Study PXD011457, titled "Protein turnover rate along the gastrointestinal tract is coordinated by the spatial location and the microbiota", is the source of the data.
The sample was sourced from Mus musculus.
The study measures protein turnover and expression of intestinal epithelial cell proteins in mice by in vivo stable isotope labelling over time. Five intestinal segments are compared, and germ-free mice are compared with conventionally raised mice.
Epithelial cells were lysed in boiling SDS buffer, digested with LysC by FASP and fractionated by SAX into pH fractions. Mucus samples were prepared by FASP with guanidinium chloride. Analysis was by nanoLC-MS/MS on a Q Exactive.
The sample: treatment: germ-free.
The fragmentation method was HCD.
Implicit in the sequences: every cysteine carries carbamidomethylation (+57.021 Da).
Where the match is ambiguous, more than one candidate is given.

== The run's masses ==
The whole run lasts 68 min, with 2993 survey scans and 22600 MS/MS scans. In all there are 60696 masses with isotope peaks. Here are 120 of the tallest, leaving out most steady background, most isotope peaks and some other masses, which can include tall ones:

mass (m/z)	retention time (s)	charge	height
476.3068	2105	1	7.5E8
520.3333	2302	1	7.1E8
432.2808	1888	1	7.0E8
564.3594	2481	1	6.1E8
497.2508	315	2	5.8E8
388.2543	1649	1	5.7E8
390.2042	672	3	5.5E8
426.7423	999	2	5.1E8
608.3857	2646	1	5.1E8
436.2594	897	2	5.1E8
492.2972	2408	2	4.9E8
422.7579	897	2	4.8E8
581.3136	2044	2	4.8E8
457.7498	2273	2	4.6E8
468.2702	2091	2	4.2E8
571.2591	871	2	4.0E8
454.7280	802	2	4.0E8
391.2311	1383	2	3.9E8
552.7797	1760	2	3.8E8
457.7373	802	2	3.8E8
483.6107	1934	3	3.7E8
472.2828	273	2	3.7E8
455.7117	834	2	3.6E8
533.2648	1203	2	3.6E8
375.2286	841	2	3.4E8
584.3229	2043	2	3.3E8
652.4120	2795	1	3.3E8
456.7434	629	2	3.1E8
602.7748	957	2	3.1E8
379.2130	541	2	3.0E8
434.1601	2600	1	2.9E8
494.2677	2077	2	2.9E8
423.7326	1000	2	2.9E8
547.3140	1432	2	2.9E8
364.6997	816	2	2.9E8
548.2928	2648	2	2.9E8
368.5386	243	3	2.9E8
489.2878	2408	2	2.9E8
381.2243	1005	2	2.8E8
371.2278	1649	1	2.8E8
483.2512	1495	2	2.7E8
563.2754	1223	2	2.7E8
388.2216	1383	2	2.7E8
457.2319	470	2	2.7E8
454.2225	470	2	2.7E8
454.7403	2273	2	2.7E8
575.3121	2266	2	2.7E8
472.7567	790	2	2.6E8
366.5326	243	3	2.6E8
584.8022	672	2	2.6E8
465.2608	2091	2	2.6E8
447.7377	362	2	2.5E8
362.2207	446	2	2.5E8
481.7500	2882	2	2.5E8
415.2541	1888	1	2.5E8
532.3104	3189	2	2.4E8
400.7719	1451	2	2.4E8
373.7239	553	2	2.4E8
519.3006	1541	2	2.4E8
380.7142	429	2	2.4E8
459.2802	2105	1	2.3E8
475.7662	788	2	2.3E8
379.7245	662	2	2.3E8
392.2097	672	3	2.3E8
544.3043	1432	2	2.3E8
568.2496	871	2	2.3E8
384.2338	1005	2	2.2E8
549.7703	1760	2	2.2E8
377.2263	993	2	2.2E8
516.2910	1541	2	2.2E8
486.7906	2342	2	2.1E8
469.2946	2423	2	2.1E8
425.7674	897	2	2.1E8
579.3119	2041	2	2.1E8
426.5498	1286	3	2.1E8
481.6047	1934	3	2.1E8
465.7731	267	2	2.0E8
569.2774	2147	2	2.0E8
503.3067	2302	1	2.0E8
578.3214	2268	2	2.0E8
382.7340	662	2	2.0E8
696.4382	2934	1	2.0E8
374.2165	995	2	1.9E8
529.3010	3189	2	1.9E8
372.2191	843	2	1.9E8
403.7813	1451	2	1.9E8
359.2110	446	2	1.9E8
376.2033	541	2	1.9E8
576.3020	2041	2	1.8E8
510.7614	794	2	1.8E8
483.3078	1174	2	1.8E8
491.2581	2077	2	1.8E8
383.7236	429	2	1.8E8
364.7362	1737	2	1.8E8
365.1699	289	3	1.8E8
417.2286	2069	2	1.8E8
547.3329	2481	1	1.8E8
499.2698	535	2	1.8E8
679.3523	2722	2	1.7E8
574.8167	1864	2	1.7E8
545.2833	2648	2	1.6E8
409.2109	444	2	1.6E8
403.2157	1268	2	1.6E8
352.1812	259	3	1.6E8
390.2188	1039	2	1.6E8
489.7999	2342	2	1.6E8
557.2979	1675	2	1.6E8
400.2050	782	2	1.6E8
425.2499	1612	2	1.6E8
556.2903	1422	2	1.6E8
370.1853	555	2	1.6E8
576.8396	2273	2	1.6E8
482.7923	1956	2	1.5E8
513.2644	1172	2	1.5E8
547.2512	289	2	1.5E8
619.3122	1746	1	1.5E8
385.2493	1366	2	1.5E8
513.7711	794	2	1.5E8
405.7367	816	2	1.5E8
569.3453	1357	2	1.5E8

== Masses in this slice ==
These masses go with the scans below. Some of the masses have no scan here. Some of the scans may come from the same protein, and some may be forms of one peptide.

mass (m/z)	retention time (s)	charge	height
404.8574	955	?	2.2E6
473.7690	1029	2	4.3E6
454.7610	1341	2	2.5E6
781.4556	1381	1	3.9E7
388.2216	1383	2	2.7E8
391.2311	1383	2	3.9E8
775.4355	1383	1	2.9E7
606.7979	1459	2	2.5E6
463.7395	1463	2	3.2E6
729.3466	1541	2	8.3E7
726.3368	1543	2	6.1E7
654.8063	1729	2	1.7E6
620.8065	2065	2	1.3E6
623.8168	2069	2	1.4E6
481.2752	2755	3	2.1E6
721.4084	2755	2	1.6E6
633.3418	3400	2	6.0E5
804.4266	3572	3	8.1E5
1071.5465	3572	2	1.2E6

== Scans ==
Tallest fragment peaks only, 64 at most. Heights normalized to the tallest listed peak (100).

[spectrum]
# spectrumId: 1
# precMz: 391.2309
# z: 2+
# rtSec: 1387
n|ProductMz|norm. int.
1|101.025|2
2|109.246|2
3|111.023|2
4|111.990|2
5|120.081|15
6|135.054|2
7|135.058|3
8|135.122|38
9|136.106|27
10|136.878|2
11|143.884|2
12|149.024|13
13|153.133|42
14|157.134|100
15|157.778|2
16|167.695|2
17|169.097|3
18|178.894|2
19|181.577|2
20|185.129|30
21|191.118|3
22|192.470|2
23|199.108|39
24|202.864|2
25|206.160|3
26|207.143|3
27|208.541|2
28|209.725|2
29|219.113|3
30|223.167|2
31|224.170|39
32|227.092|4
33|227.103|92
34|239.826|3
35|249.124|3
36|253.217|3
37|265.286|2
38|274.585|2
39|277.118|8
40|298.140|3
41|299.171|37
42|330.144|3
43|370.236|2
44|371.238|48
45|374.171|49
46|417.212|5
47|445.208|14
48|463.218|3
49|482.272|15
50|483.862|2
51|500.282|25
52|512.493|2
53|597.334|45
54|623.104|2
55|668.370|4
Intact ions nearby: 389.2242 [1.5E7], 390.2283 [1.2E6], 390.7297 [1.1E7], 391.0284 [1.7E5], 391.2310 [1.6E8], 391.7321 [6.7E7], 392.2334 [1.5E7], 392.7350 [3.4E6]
Sequence: LAPEFAK(+6.02) (secure, 99%)
From: Peroxiredoxin-6 (Prdx6, O08709)
Fragment ions:
153.13,y1+
224.17,y2+
371.24,y3+
500.28,y4+
597.33,y5+
299.17,y5++
668.37,y6+
185.13,b2+
135.12,y1-H2O+
136.11,y1-NH3+
206.16,y2-H2O+
207.14,y2-NH3+
482.27,y4-H2O+
157.13,a2+
169.10,internal AP
191.12,internal FA-CO
199.11,internal PE-CO
219.11,internal FA
227.10,internal PE
249.12,internal EF-CO
277.12,internal EF
298.14,internal APE
374.17,internal PEF
445.21,internal APEF
120.08,immonium F

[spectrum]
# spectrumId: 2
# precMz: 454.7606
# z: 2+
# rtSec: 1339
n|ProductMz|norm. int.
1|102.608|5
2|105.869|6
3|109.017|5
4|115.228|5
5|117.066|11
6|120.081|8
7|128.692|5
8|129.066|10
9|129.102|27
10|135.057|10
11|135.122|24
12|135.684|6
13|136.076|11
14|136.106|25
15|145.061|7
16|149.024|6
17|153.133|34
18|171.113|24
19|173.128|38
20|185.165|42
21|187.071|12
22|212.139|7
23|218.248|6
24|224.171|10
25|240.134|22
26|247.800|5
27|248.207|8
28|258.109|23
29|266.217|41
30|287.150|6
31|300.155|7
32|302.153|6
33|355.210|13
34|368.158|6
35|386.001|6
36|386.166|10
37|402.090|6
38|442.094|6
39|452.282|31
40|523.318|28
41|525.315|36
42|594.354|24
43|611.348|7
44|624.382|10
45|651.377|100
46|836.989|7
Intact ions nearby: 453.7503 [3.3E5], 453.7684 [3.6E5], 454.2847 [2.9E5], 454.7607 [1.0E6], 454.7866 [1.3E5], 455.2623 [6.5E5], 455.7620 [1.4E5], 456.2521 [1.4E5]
Sequence: GSLGAAGELK(+6.02) (secure, 99%)
From: AHNAK nucleoprotein (Ahnak, E9Q616)
Fragment ions:
153.13,y1+
266.22,y2+
452.28,y4+
523.32,y5+
594.35,y6+
651.38,y7+
145.06,b2+
135.12,y1-H2O+
136.11,y1-NH3+
248.21,y2-H2O+
240.13,b3-H2O+
117.07,a2+
129.07,internal GA
171.11,internal LG
187.07,internal GE
258.11,internal AGE
300.16,internal GEL

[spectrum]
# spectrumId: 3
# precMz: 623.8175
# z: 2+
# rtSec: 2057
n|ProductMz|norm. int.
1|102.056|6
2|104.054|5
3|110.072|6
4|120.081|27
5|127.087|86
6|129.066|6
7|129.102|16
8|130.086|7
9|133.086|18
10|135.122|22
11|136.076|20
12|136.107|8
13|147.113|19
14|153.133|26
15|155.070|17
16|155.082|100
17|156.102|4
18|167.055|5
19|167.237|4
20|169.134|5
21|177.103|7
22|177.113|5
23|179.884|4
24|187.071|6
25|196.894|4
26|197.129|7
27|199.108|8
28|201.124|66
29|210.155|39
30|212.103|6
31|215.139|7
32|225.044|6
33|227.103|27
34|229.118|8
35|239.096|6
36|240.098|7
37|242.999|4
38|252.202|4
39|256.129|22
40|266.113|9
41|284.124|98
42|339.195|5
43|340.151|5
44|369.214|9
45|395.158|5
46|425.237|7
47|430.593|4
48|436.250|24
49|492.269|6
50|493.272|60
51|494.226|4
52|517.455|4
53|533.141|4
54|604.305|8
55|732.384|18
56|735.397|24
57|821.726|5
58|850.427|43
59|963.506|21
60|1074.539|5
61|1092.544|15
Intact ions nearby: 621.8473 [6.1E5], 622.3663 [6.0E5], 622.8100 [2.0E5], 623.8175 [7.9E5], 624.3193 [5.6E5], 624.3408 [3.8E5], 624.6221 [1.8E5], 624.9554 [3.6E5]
Sequence: GPEIDIEGPEGK(+6.02) (secure, 99%)
From: AHNAK nucleoprotein (Ahnak, E9Q616)
Fragment ions:
153.13,y1+
210.16,y2+
339.20,y3+
436.25,y4+
493.27,y5+
735.40,y7+
850.43,y8+
963.51,y9+
1092.54,y10+
155.08,b2+
284.12,b3+
135.12,y1-H2O+
136.11,y1-NH3+
604.31,y6-H2O+
1074.54,y10-H2O+
266.11,b3-H2O+
494.23,b5-H2O+
127.09,a2+
256.13,a3+
187.07,internal EG
199.11,internal PE-CO
201.12,internal ID-CO
227.10,internal PE
229.12,internal ID
102.06,immonium E

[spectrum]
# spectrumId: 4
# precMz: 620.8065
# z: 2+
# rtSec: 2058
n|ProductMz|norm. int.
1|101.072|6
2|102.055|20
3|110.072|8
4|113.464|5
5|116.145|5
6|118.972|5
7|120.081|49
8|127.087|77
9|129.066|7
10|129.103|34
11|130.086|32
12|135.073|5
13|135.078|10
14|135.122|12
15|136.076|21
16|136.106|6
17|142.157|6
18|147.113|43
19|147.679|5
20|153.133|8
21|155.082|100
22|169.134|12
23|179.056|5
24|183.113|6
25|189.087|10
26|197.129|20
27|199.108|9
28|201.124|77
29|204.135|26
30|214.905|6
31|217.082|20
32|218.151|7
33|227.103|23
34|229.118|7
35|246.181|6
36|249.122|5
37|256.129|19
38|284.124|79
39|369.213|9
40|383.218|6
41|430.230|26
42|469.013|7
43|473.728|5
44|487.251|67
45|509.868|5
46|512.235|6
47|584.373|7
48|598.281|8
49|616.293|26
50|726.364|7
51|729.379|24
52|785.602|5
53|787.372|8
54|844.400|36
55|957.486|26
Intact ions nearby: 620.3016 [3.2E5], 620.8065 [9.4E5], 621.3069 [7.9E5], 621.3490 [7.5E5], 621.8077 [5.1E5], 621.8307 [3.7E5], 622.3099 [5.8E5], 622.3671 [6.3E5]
Compared with scan 3, this peptide measures about 6.02 Da lighter. The peaks in common include scan 3's b2+ and b3+. Shifted by that mass: scan 3's y1+ to 147.11, y2+ to 204.14, y4+ to 430.23, y5+ to 487.25, y7+ to 729.38.
Sequence: GPEIDIEGPEGK (secure, 99%)
From: AHNAK nucleoprotein (Ahnak, E9Q616)
Fragment ions:
147.11,y1+
204.14,y2+
430.23,y4+
487.25,y5+
616.29,y6+
729.38,y7+
844.40,y8+
957.49,y9+
155.08,b2+
284.12,b3+
512.24,b5+
129.10,y1-H2O+
130.09,y1-NH3+
598.28,y6-H2O+
127.09,a2+
256.13,a3+
199.11,internal PE-CO
201.12,internal ID-CO
227.10,internal PE
229.12,internal ID
102.06,immonium E

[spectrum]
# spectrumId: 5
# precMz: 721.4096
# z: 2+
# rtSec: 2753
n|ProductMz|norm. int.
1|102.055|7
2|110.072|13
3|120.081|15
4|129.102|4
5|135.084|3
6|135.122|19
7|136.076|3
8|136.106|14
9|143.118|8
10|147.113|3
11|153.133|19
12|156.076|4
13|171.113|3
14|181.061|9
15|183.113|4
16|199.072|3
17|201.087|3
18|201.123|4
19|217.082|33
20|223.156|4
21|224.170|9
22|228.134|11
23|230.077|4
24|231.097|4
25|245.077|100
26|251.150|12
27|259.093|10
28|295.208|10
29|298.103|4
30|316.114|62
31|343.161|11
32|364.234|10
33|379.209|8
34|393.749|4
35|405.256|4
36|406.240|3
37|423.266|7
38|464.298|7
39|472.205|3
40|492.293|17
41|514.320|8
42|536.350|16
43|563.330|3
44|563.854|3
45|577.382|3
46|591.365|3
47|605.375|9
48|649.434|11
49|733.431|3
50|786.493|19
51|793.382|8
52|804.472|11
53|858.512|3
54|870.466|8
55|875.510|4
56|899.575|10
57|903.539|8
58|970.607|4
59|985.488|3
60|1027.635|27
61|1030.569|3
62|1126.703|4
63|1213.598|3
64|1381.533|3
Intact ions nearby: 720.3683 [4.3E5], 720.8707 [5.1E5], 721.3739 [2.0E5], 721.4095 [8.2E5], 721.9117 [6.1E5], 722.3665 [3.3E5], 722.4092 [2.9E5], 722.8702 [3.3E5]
Sequence: DEAVGALHLIQAAK(+6.02) (secure, 99%)
From: Bifunctional UDP-N-acetylglucosamine 2-epimerase/N-acetylmannosamine kinase (Gne, Q91WG8)
Fragment ions:
153.13,y1+
224.17,y2+
295.21,y3+
423.27,y4+
536.35,y5+
649.43,y6+
786.49,y7+
393.75,y7++
899.58,y8+
970.61,y9+
1027.64,y10+
514.32,y10++
1126.70,y11+
563.85,y11++
245.08,b2+
316.11,b3+
472.21,b5+
793.38,b8+
135.12,y1-H2O+
136.11,y1-NH3+
405.26,y4-H2O+
406.24,y4-NH3+
298.10,b3-H2O+
217.08,a2+
143.12,internal AV-CO
171.11,internal AV
201.09,internal EA
223.16,internal LH-CO
228.13,internal AVG
251.15,internal LH
364.23,internal LHL
379.21,internal GALH
492.29,internal HLIQ
102.06,immonium E
110.07,immonium H

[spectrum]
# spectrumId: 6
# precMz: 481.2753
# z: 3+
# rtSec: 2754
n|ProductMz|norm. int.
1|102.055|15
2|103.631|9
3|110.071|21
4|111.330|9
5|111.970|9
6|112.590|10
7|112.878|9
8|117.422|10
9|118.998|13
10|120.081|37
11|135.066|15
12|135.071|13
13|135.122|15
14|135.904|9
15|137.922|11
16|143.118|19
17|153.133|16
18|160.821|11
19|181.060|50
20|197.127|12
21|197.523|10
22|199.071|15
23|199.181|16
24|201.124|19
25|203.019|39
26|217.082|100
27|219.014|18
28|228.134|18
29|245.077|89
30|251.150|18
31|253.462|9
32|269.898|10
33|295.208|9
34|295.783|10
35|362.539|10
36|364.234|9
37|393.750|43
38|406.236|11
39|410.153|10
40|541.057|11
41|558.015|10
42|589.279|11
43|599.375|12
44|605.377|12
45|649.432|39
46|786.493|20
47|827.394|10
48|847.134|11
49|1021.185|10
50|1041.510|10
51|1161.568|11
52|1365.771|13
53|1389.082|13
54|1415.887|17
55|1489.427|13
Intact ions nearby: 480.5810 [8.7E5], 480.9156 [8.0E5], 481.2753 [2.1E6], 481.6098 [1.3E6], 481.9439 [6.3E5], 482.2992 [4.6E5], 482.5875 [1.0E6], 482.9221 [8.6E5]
Same neutral mass as scan 5, at another charge and at about the same time. Shared peaks include that scan's b2+, y1+, y3+, y6+, y7+ and y7++.
Sequence: DEAVGALHLIQAAK(+6.02) (probable, 85%)
From: Bifunctional UDP-N-acetylglucosamine 2-epimerase/N-acetylmannosamine kinase (Gne, Q91WG8)
Fragment ions:
153.13,y1+
112.59,y2++
295.21,y3+
649.43,y6+
786.49,y7+
393.75,y7++
599.38,y12++
245.08,b2+
135.12,y1-H2O+
406.24,y4-NH3+
217.08,a2+
228.13,internal AVG
364.23,internal LHL
102.06,immonium E
110.07,immonium H

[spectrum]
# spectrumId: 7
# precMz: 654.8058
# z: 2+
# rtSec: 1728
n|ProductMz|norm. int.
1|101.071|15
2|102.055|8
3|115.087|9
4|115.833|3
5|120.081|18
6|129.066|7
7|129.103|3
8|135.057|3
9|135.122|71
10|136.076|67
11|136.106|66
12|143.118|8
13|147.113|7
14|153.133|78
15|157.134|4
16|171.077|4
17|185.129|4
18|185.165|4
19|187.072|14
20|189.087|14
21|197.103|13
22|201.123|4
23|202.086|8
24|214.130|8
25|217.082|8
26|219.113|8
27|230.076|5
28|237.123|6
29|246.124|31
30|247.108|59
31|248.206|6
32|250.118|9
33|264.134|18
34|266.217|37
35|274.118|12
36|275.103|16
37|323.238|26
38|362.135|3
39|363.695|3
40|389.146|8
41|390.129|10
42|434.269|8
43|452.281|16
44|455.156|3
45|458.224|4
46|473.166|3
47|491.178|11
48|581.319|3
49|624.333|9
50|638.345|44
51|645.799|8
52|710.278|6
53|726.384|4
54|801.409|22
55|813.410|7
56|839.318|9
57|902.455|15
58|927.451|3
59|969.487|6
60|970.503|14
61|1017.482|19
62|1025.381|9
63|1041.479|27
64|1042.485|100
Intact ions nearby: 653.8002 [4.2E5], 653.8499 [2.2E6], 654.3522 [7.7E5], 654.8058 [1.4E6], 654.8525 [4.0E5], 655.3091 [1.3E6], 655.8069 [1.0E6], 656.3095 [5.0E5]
Sequence: QYDTYGEEGLK(+6.02) (secure, 99%)
From: DnaJ homolog subfamily B member 11 (Dnajb11, Q99KV1)
Fragment ions:
153.13,y1+
266.22,y2+
323.24,y3+
452.28,y4+
581.32,y5+
638.35,y6+
801.41,y7+
902.46,y8+
1017.48,y9+
135.12,y1-H2O+
136.11,y1-NH3+
248.21,y2-H2O+
434.27,y4-H2O+
274.12,b2-H2O+
275.10,b2-NH3+
389.15,b3-H2O+
390.13,b3-NH3+
491.18,b4-NH3+
710.28,b6-H2O+
839.32,b7-H2O+
1025.38,b9-H2O+
101.07,a1+
264.13,a2+
645.80,parent-H2O++
187.07,internal GE
189.09,internal DT-CO
217.08,internal DT
102.06,immonium E
136.08,immonium Y

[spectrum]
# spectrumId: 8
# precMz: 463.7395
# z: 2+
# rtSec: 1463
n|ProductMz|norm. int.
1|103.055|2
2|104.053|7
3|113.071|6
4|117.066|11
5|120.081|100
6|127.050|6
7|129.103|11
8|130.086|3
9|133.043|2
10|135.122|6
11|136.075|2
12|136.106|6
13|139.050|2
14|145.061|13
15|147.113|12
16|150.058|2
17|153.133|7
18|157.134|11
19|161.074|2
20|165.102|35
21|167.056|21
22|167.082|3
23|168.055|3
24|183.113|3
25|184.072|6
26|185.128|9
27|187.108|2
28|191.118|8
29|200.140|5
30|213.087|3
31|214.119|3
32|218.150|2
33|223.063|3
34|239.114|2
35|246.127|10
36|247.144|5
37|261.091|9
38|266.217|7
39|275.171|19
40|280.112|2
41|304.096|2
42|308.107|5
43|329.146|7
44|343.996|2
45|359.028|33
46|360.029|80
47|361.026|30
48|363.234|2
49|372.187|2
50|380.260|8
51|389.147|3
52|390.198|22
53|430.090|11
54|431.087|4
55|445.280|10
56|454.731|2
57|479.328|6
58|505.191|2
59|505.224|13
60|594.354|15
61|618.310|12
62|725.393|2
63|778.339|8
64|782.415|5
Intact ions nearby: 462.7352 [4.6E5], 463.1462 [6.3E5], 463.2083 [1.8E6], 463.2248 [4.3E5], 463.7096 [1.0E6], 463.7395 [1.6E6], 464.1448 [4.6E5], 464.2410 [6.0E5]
Sequence: GSGMDVNLK(+6.02) (secure, 99%)
From: AHNAK nucleoprotein (Ahnak, E9Q616)
Fragment ions:
153.13,y1+
266.22,y2+
380.26,y3+
479.33,y4+
594.35,y5+
725.39,y6+
782.42,y7+
145.06,b2+
135.12,y1-H2O+
136.11,y1-NH3+
363.23,y3-NH3+
127.05,b2-H2O+
184.07,b3-H2O+
117.07,a2+
454.73,parent-H2O++
104.05,immonium M

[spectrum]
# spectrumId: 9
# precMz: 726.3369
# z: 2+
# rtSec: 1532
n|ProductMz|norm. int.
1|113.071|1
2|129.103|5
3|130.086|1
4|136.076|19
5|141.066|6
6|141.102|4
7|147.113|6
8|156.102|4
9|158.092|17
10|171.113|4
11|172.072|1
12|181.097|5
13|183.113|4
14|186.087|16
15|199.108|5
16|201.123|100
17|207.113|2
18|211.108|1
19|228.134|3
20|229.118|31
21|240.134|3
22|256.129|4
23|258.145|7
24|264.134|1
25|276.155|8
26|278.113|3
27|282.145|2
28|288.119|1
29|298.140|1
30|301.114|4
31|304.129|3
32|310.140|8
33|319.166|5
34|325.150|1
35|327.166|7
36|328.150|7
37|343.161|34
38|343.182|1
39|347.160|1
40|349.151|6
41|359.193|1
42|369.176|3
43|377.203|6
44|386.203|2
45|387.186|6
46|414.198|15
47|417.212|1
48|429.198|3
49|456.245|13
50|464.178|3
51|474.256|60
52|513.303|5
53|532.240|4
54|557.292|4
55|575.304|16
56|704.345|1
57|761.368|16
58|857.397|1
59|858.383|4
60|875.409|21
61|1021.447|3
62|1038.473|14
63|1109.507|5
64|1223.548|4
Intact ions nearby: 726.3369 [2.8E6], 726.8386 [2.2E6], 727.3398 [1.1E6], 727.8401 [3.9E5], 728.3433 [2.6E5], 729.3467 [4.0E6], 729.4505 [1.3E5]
Sequence: DINAYNGETPTEK (secure, 99%)
From: Peroxiredoxin-6 (Prdx6, O08709)
Fragment ions:
147.11,y1+
276.16,y2+
377.20,y3+
474.26,y4+
575.30,y5+
704.35,y6+
761.37,y7+
875.41,y8+
1038.47,y9+
1109.51,y10+
1223.55,y11+
229.12,b2+
343.16,b3+
414.20,b4+
129.10,y1-H2O+
130.09,y1-NH3+
258.15,y2-H2O+
359.19,y3-H2O+
456.25,y4-H2O+
557.29,y5-H2O+
857.40,y8-H2O+
858.38,y8-NH3+
1021.45,y9-NH3+
211.11,b2-H2O+
325.15,b3-H2O+
201.12,a2+
386.20,a4+
158.09,internal NA-CO
171.11,internal TP-CO
172.07,internal NG
181.10,internal TP-H2O
186.09,internal NA
199.11,internal TP
228.13,internal IN
278.11,internal YN
288.12,internal GET
301.11,internal NGE
310.14,internal ETP-H2O
328.15,internal ETP
349.15,internal NAY
429.20,internal ETPT
464.18,internal YNGE
136.08,immonium Y

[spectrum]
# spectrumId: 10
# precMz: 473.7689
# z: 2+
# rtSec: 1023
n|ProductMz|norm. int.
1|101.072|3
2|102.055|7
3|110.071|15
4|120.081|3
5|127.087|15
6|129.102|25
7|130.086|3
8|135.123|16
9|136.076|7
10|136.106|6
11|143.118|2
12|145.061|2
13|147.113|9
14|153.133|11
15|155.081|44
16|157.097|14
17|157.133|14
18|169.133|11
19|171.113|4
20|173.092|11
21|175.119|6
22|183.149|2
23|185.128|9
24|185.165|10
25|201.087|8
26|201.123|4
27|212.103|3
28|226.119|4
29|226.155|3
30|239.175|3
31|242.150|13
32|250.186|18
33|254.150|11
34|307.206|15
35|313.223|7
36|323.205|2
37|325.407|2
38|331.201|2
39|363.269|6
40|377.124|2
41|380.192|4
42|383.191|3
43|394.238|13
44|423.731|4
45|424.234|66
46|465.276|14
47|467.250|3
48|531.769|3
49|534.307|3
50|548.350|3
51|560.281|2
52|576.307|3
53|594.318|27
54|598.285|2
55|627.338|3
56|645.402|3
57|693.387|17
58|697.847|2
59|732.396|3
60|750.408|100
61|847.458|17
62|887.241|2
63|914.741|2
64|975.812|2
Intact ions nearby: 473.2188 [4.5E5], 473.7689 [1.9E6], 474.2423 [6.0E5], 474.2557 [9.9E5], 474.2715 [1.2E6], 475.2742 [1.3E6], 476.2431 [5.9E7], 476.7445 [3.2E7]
Sequence: VPGVEASGPK(+6.02) (secure, 99%)
From: AHNAK nucleoprotein (Ahnak, E9Q616)
Fragment ions:
153.13,y1+
250.19,y2+
307.21,y3+
394.24,y4+
465.28,y5+
594.32,y6+
693.39,y7+
750.41,y8+
847.46,y9+
424.23,y9++
254.15,b3+
135.12,y1-H2O+
136.11,y1-NH3+
576.31,y6-H2O+
732.40,y8-H2O+
169.13,a2+
226.16,a3+
127.09,internal PG-CO
129.10,internal GV-CO
145.06,internal SG
155.08,internal PG
157.10,internal GV
173.09,internal EA-CO
201.09,internal EA
383.19,internal PGVE
102.06,immonium E

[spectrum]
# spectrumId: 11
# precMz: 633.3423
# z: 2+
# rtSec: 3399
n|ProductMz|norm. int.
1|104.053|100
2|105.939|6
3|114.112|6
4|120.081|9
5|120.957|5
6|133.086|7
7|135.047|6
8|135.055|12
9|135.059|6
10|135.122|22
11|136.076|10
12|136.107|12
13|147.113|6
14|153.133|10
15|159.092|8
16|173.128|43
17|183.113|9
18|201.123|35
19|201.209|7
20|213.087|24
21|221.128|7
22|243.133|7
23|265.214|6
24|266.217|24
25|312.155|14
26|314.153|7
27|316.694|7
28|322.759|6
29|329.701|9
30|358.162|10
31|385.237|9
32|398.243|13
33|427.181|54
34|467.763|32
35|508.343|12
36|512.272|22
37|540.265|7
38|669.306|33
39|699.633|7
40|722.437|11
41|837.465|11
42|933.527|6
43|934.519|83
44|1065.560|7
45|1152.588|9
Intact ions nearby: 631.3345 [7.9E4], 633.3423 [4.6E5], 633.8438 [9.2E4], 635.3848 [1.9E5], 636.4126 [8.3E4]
Sequence: ISMPDVDLELK(+6.02) (secure, 99%)
From: AHNAK nucleoprotein (Ahnak, E9Q616)
Fragment ions:
153.13,y1+
266.22,y2+
508.34,y4+
722.44,y6+
837.47,y7+
934.52,y8+
467.76,y8++
1065.56,y9+
1152.59,y10+
201.12,b2+
135.12,y1-H2O+
136.11,y1-NH3+
183.11,b2-H2O+
314.15,b3-H2O+
173.13,a2+
213.09,internal PD
243.13,internal LE
312.16,internal PDV
358.16,internal DLE
427.18,internal PDVD
540.27,internal PDVDL
669.31,internal PDVDLE
104.05,immonium M

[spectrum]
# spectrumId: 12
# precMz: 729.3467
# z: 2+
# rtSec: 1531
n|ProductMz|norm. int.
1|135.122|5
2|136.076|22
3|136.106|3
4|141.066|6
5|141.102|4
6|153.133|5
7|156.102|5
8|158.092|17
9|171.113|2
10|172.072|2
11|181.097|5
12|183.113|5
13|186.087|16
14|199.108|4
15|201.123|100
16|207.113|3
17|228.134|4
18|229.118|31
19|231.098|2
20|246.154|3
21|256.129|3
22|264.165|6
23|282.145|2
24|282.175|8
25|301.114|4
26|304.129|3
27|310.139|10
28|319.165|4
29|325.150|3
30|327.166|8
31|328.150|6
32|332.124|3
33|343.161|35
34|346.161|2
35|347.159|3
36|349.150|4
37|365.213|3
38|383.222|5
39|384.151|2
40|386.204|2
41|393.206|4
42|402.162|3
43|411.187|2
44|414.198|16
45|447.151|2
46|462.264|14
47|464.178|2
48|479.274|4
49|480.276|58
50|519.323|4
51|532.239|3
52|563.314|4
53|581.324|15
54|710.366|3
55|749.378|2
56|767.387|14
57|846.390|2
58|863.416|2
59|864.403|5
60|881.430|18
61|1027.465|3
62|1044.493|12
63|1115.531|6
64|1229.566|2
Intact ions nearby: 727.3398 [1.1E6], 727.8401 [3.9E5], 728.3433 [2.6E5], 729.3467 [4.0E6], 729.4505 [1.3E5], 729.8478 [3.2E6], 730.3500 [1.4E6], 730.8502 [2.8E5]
Against scan 9, this peptide measures about 6.02 Da heavier. Recurring here: scan 9's b2+, b3+ and b4+. Moved by the same mass: that scan's y1+ to 153.13, y2+ to 282.18, y3+ to 383.22, y4+ to 480.28, y5+ to 581.32.
Sequence: DINAYNGETPTEK(+6.02) (secure, 99%)
From: Peroxiredoxin-6 (Prdx6, O08709)
Fragment ions:
153.13,y1+
282.18,y2+
383.22,y3+
480.28,y4+
581.32,y5+
710.37,y6+
767.39,y7+
881.43,y8+
1044.49,y9+
1115.53,y10+
1229.57,y11+
229.12,b2+
343.16,b3+
414.20,b4+
135.12,y1-H2O+
136.11,y1-NH3+
264.17,y2-H2O+
365.21,y3-H2O+
462.26,y4-H2O+
563.31,y5-H2O+
749.38,y7-H2O+
863.42,y8-H2O+
864.40,y8-NH3+
1027.47,y9-NH3+
325.15,b3-H2O+
201.12,a2+
386.20,a4+
158.09,internal NA-CO
171.11,internal TP-CO
172.07,internal NG
181.10,internal TP-H2O
186.09,internal NA
199.11,internal TP
228.13,internal IN
231.10,internal ET
301.11,internal NGE
310.14,internal ETP-H2O
328.15,internal ETP
349.15,internal NAY
402.16,internal NGET
464.18,internal YNGE
136.08,immonium Y

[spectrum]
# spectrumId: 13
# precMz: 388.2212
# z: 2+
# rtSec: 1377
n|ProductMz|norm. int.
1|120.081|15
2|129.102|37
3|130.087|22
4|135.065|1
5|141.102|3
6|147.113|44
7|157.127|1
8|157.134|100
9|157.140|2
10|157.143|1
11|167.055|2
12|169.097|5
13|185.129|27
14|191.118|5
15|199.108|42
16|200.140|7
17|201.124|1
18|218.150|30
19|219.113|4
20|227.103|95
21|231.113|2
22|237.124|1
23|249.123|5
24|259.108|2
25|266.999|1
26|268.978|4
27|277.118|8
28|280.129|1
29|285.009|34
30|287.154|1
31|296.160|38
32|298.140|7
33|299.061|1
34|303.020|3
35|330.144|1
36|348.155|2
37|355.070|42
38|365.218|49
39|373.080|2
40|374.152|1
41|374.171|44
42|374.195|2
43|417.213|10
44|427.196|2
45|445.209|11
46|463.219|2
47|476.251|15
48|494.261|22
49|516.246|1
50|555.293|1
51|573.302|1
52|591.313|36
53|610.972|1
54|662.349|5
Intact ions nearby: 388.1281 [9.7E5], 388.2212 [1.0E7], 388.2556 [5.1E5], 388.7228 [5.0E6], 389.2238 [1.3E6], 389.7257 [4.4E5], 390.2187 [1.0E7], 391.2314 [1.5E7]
Compared with scan 1, this peptide measures about 6.02 Da lighter. Recurring here: scan 1's b2+. Shifted by that mass: scan 1's y1+ to 147.11, y2+ to 218.15, y3+ to 365.22, y4+ to 494.26, y5+ to 591.31.
Sequence: LAPEFAK (secure, 99%)
From: Peroxiredoxin-6 (Prdx6, O08709)
Fragment ions:
147.11,y1+
218.15,y2+
365.22,y3+
494.26,y4+
591.31,y5+
296.16,y5++
662.35,y6+
185.13,b2+
129.10,y1-H2O+
130.09,y1-NH3+
200.14,y2-H2O+
201.12,y2-NH3+
476.25,y4-H2O+
573.30,y5-H2O+
287.15,y5-H2O++
157.13,a2+
141.10,internal AP-CO
169.10,internal AP
191.12,internal FA-CO
199.11,internal PE-CO
219.11,internal FA
227.10,internal PE
249.12,internal EF-CO
259.11,internal EF-H2O
277.12,internal EF
280.13,internal APE-H2O
298.14,internal APE
330.14,internal EFA-H2O
348.16,internal EFA
374.17,internal PEF
445.21,internal APEF
120.08,immonium F

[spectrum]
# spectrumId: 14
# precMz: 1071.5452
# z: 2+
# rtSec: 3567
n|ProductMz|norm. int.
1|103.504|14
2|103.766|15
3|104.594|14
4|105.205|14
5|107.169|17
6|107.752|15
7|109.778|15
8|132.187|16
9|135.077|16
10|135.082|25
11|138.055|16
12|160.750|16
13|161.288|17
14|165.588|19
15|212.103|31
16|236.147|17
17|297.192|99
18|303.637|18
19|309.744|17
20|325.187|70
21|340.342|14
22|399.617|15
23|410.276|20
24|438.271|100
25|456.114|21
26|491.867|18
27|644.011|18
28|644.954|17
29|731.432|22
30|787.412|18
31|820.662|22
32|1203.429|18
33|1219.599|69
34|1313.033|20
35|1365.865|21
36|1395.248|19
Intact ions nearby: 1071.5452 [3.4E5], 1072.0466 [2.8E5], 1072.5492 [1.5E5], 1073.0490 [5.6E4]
Sequence: PGGLLLGDEAPNFEANTTIGR (uncertain, 60%)
From: Peroxiredoxin-6 (Prdx6, O08709), if the peptide is right
Fragment ions:
1219.60,y11+
212.10,b3+
325.19,b4+
438.27,b5+
297.19,a4+
410.28,a5+

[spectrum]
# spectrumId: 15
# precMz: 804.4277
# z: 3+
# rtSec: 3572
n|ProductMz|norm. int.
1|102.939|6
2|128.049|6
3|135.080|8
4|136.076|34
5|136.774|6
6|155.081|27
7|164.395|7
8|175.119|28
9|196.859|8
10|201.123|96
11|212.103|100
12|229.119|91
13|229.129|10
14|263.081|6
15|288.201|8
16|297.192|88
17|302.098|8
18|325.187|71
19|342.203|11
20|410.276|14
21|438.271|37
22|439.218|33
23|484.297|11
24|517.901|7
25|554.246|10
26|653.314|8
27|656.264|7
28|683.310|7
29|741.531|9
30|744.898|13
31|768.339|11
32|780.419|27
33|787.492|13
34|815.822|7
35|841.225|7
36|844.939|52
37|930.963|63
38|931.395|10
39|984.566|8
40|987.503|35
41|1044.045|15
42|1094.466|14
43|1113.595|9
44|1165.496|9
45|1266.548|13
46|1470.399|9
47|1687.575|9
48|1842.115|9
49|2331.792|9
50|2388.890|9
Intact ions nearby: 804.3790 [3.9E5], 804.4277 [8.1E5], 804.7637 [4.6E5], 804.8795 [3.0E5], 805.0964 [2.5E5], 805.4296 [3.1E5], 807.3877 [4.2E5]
Sequence: PGGLLLGDEAPNFEANTTIGRIR (probable, 90%)
From: Peroxiredoxin-6 (Prdx6, O08709)
Fragment ions:
175.12,y1+
288.20,y2+
744.90,y13++
780.42,y14++
844.94,y15++
930.96,y17++
987.50,y18++
1044.05,y19++
155.08,b2+
212.10,b3+
325.19,b4+
438.27,b5+
484.30,y4-NH3+
984.57,y9-NH3+
1113.60,y10-NH3+
297.19,a4+
410.28,a5+
302.10,internal GDE
Apparently also in the isolation window: DLLTAYYDVDYEK, 2+, precursor 804.38. Ions: b2+ 229.12, b3+ 342.20, y3+ 439.22, y4+ 554.25, y5+ 653.31, y6+ 768.34, y8+ 1094.47, y9+ 1165.50, y10+ 1266.55

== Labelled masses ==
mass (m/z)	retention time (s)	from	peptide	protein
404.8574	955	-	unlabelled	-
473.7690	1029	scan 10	VPGVEASGPK(+6.02)	Ahnak
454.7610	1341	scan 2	GSLGAAGELK(+6.02)	Ahnak
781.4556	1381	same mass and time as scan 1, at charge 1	LAPEFAK(+6.02)	Prdx6
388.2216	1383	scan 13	LAPEFAK	Prdx6
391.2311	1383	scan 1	LAPEFAK(+6.02)	Prdx6
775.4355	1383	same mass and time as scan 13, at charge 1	LAPEFAK	Prdx6
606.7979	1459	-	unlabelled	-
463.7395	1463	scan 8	GSGMDVNLK(+6.02)	Ahnak
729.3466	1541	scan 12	DINAYNGETPTEK(+6.02)	Prdx6
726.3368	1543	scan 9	DINAYNGETPTEK	Prdx6
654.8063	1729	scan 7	QYDTYGEEGLK(+6.02)	Dnajb11
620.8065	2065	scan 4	GPEIDIEGPEGK	Ahnak
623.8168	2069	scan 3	GPEIDIEGPEGK(+6.02)	Ahnak
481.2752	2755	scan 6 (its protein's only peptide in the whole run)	DEAVGALHLIQAAK(+6.02)	Gne (rests on one peptide)
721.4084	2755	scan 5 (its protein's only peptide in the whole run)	DEAVGALHLIQAAK(+6.02)	Gne (rests on one peptide)
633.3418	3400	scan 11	ISMPDVDLELK(+6.02)	Ahnak
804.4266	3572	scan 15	PGGLLLGDEAPNFEANTTIGRIR	Prdx6
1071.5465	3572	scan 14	PGGLLLGDEAPNFEANTTIGR (uncertain)	Prdx6, if the peptide is right

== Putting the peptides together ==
- Scans 1, 9, 12, 13 and 15: 3 peptides of Peroxiredoxin-6 (Prdx6, O08709). These scans cover residues 2-24, 57-63 and 85-97 of its 224 residues. Scan 14 may belong here too.
- Scans 2, 3, 4, 8, 10 and 11: 5 peptides of AHNAK nucleoprotein (Ahnak, E9Q616). These scans cover residues 4268-4279, 4627-4637, 4925-4934, 5215-5223 and 5243-5252 of its 5656 residues.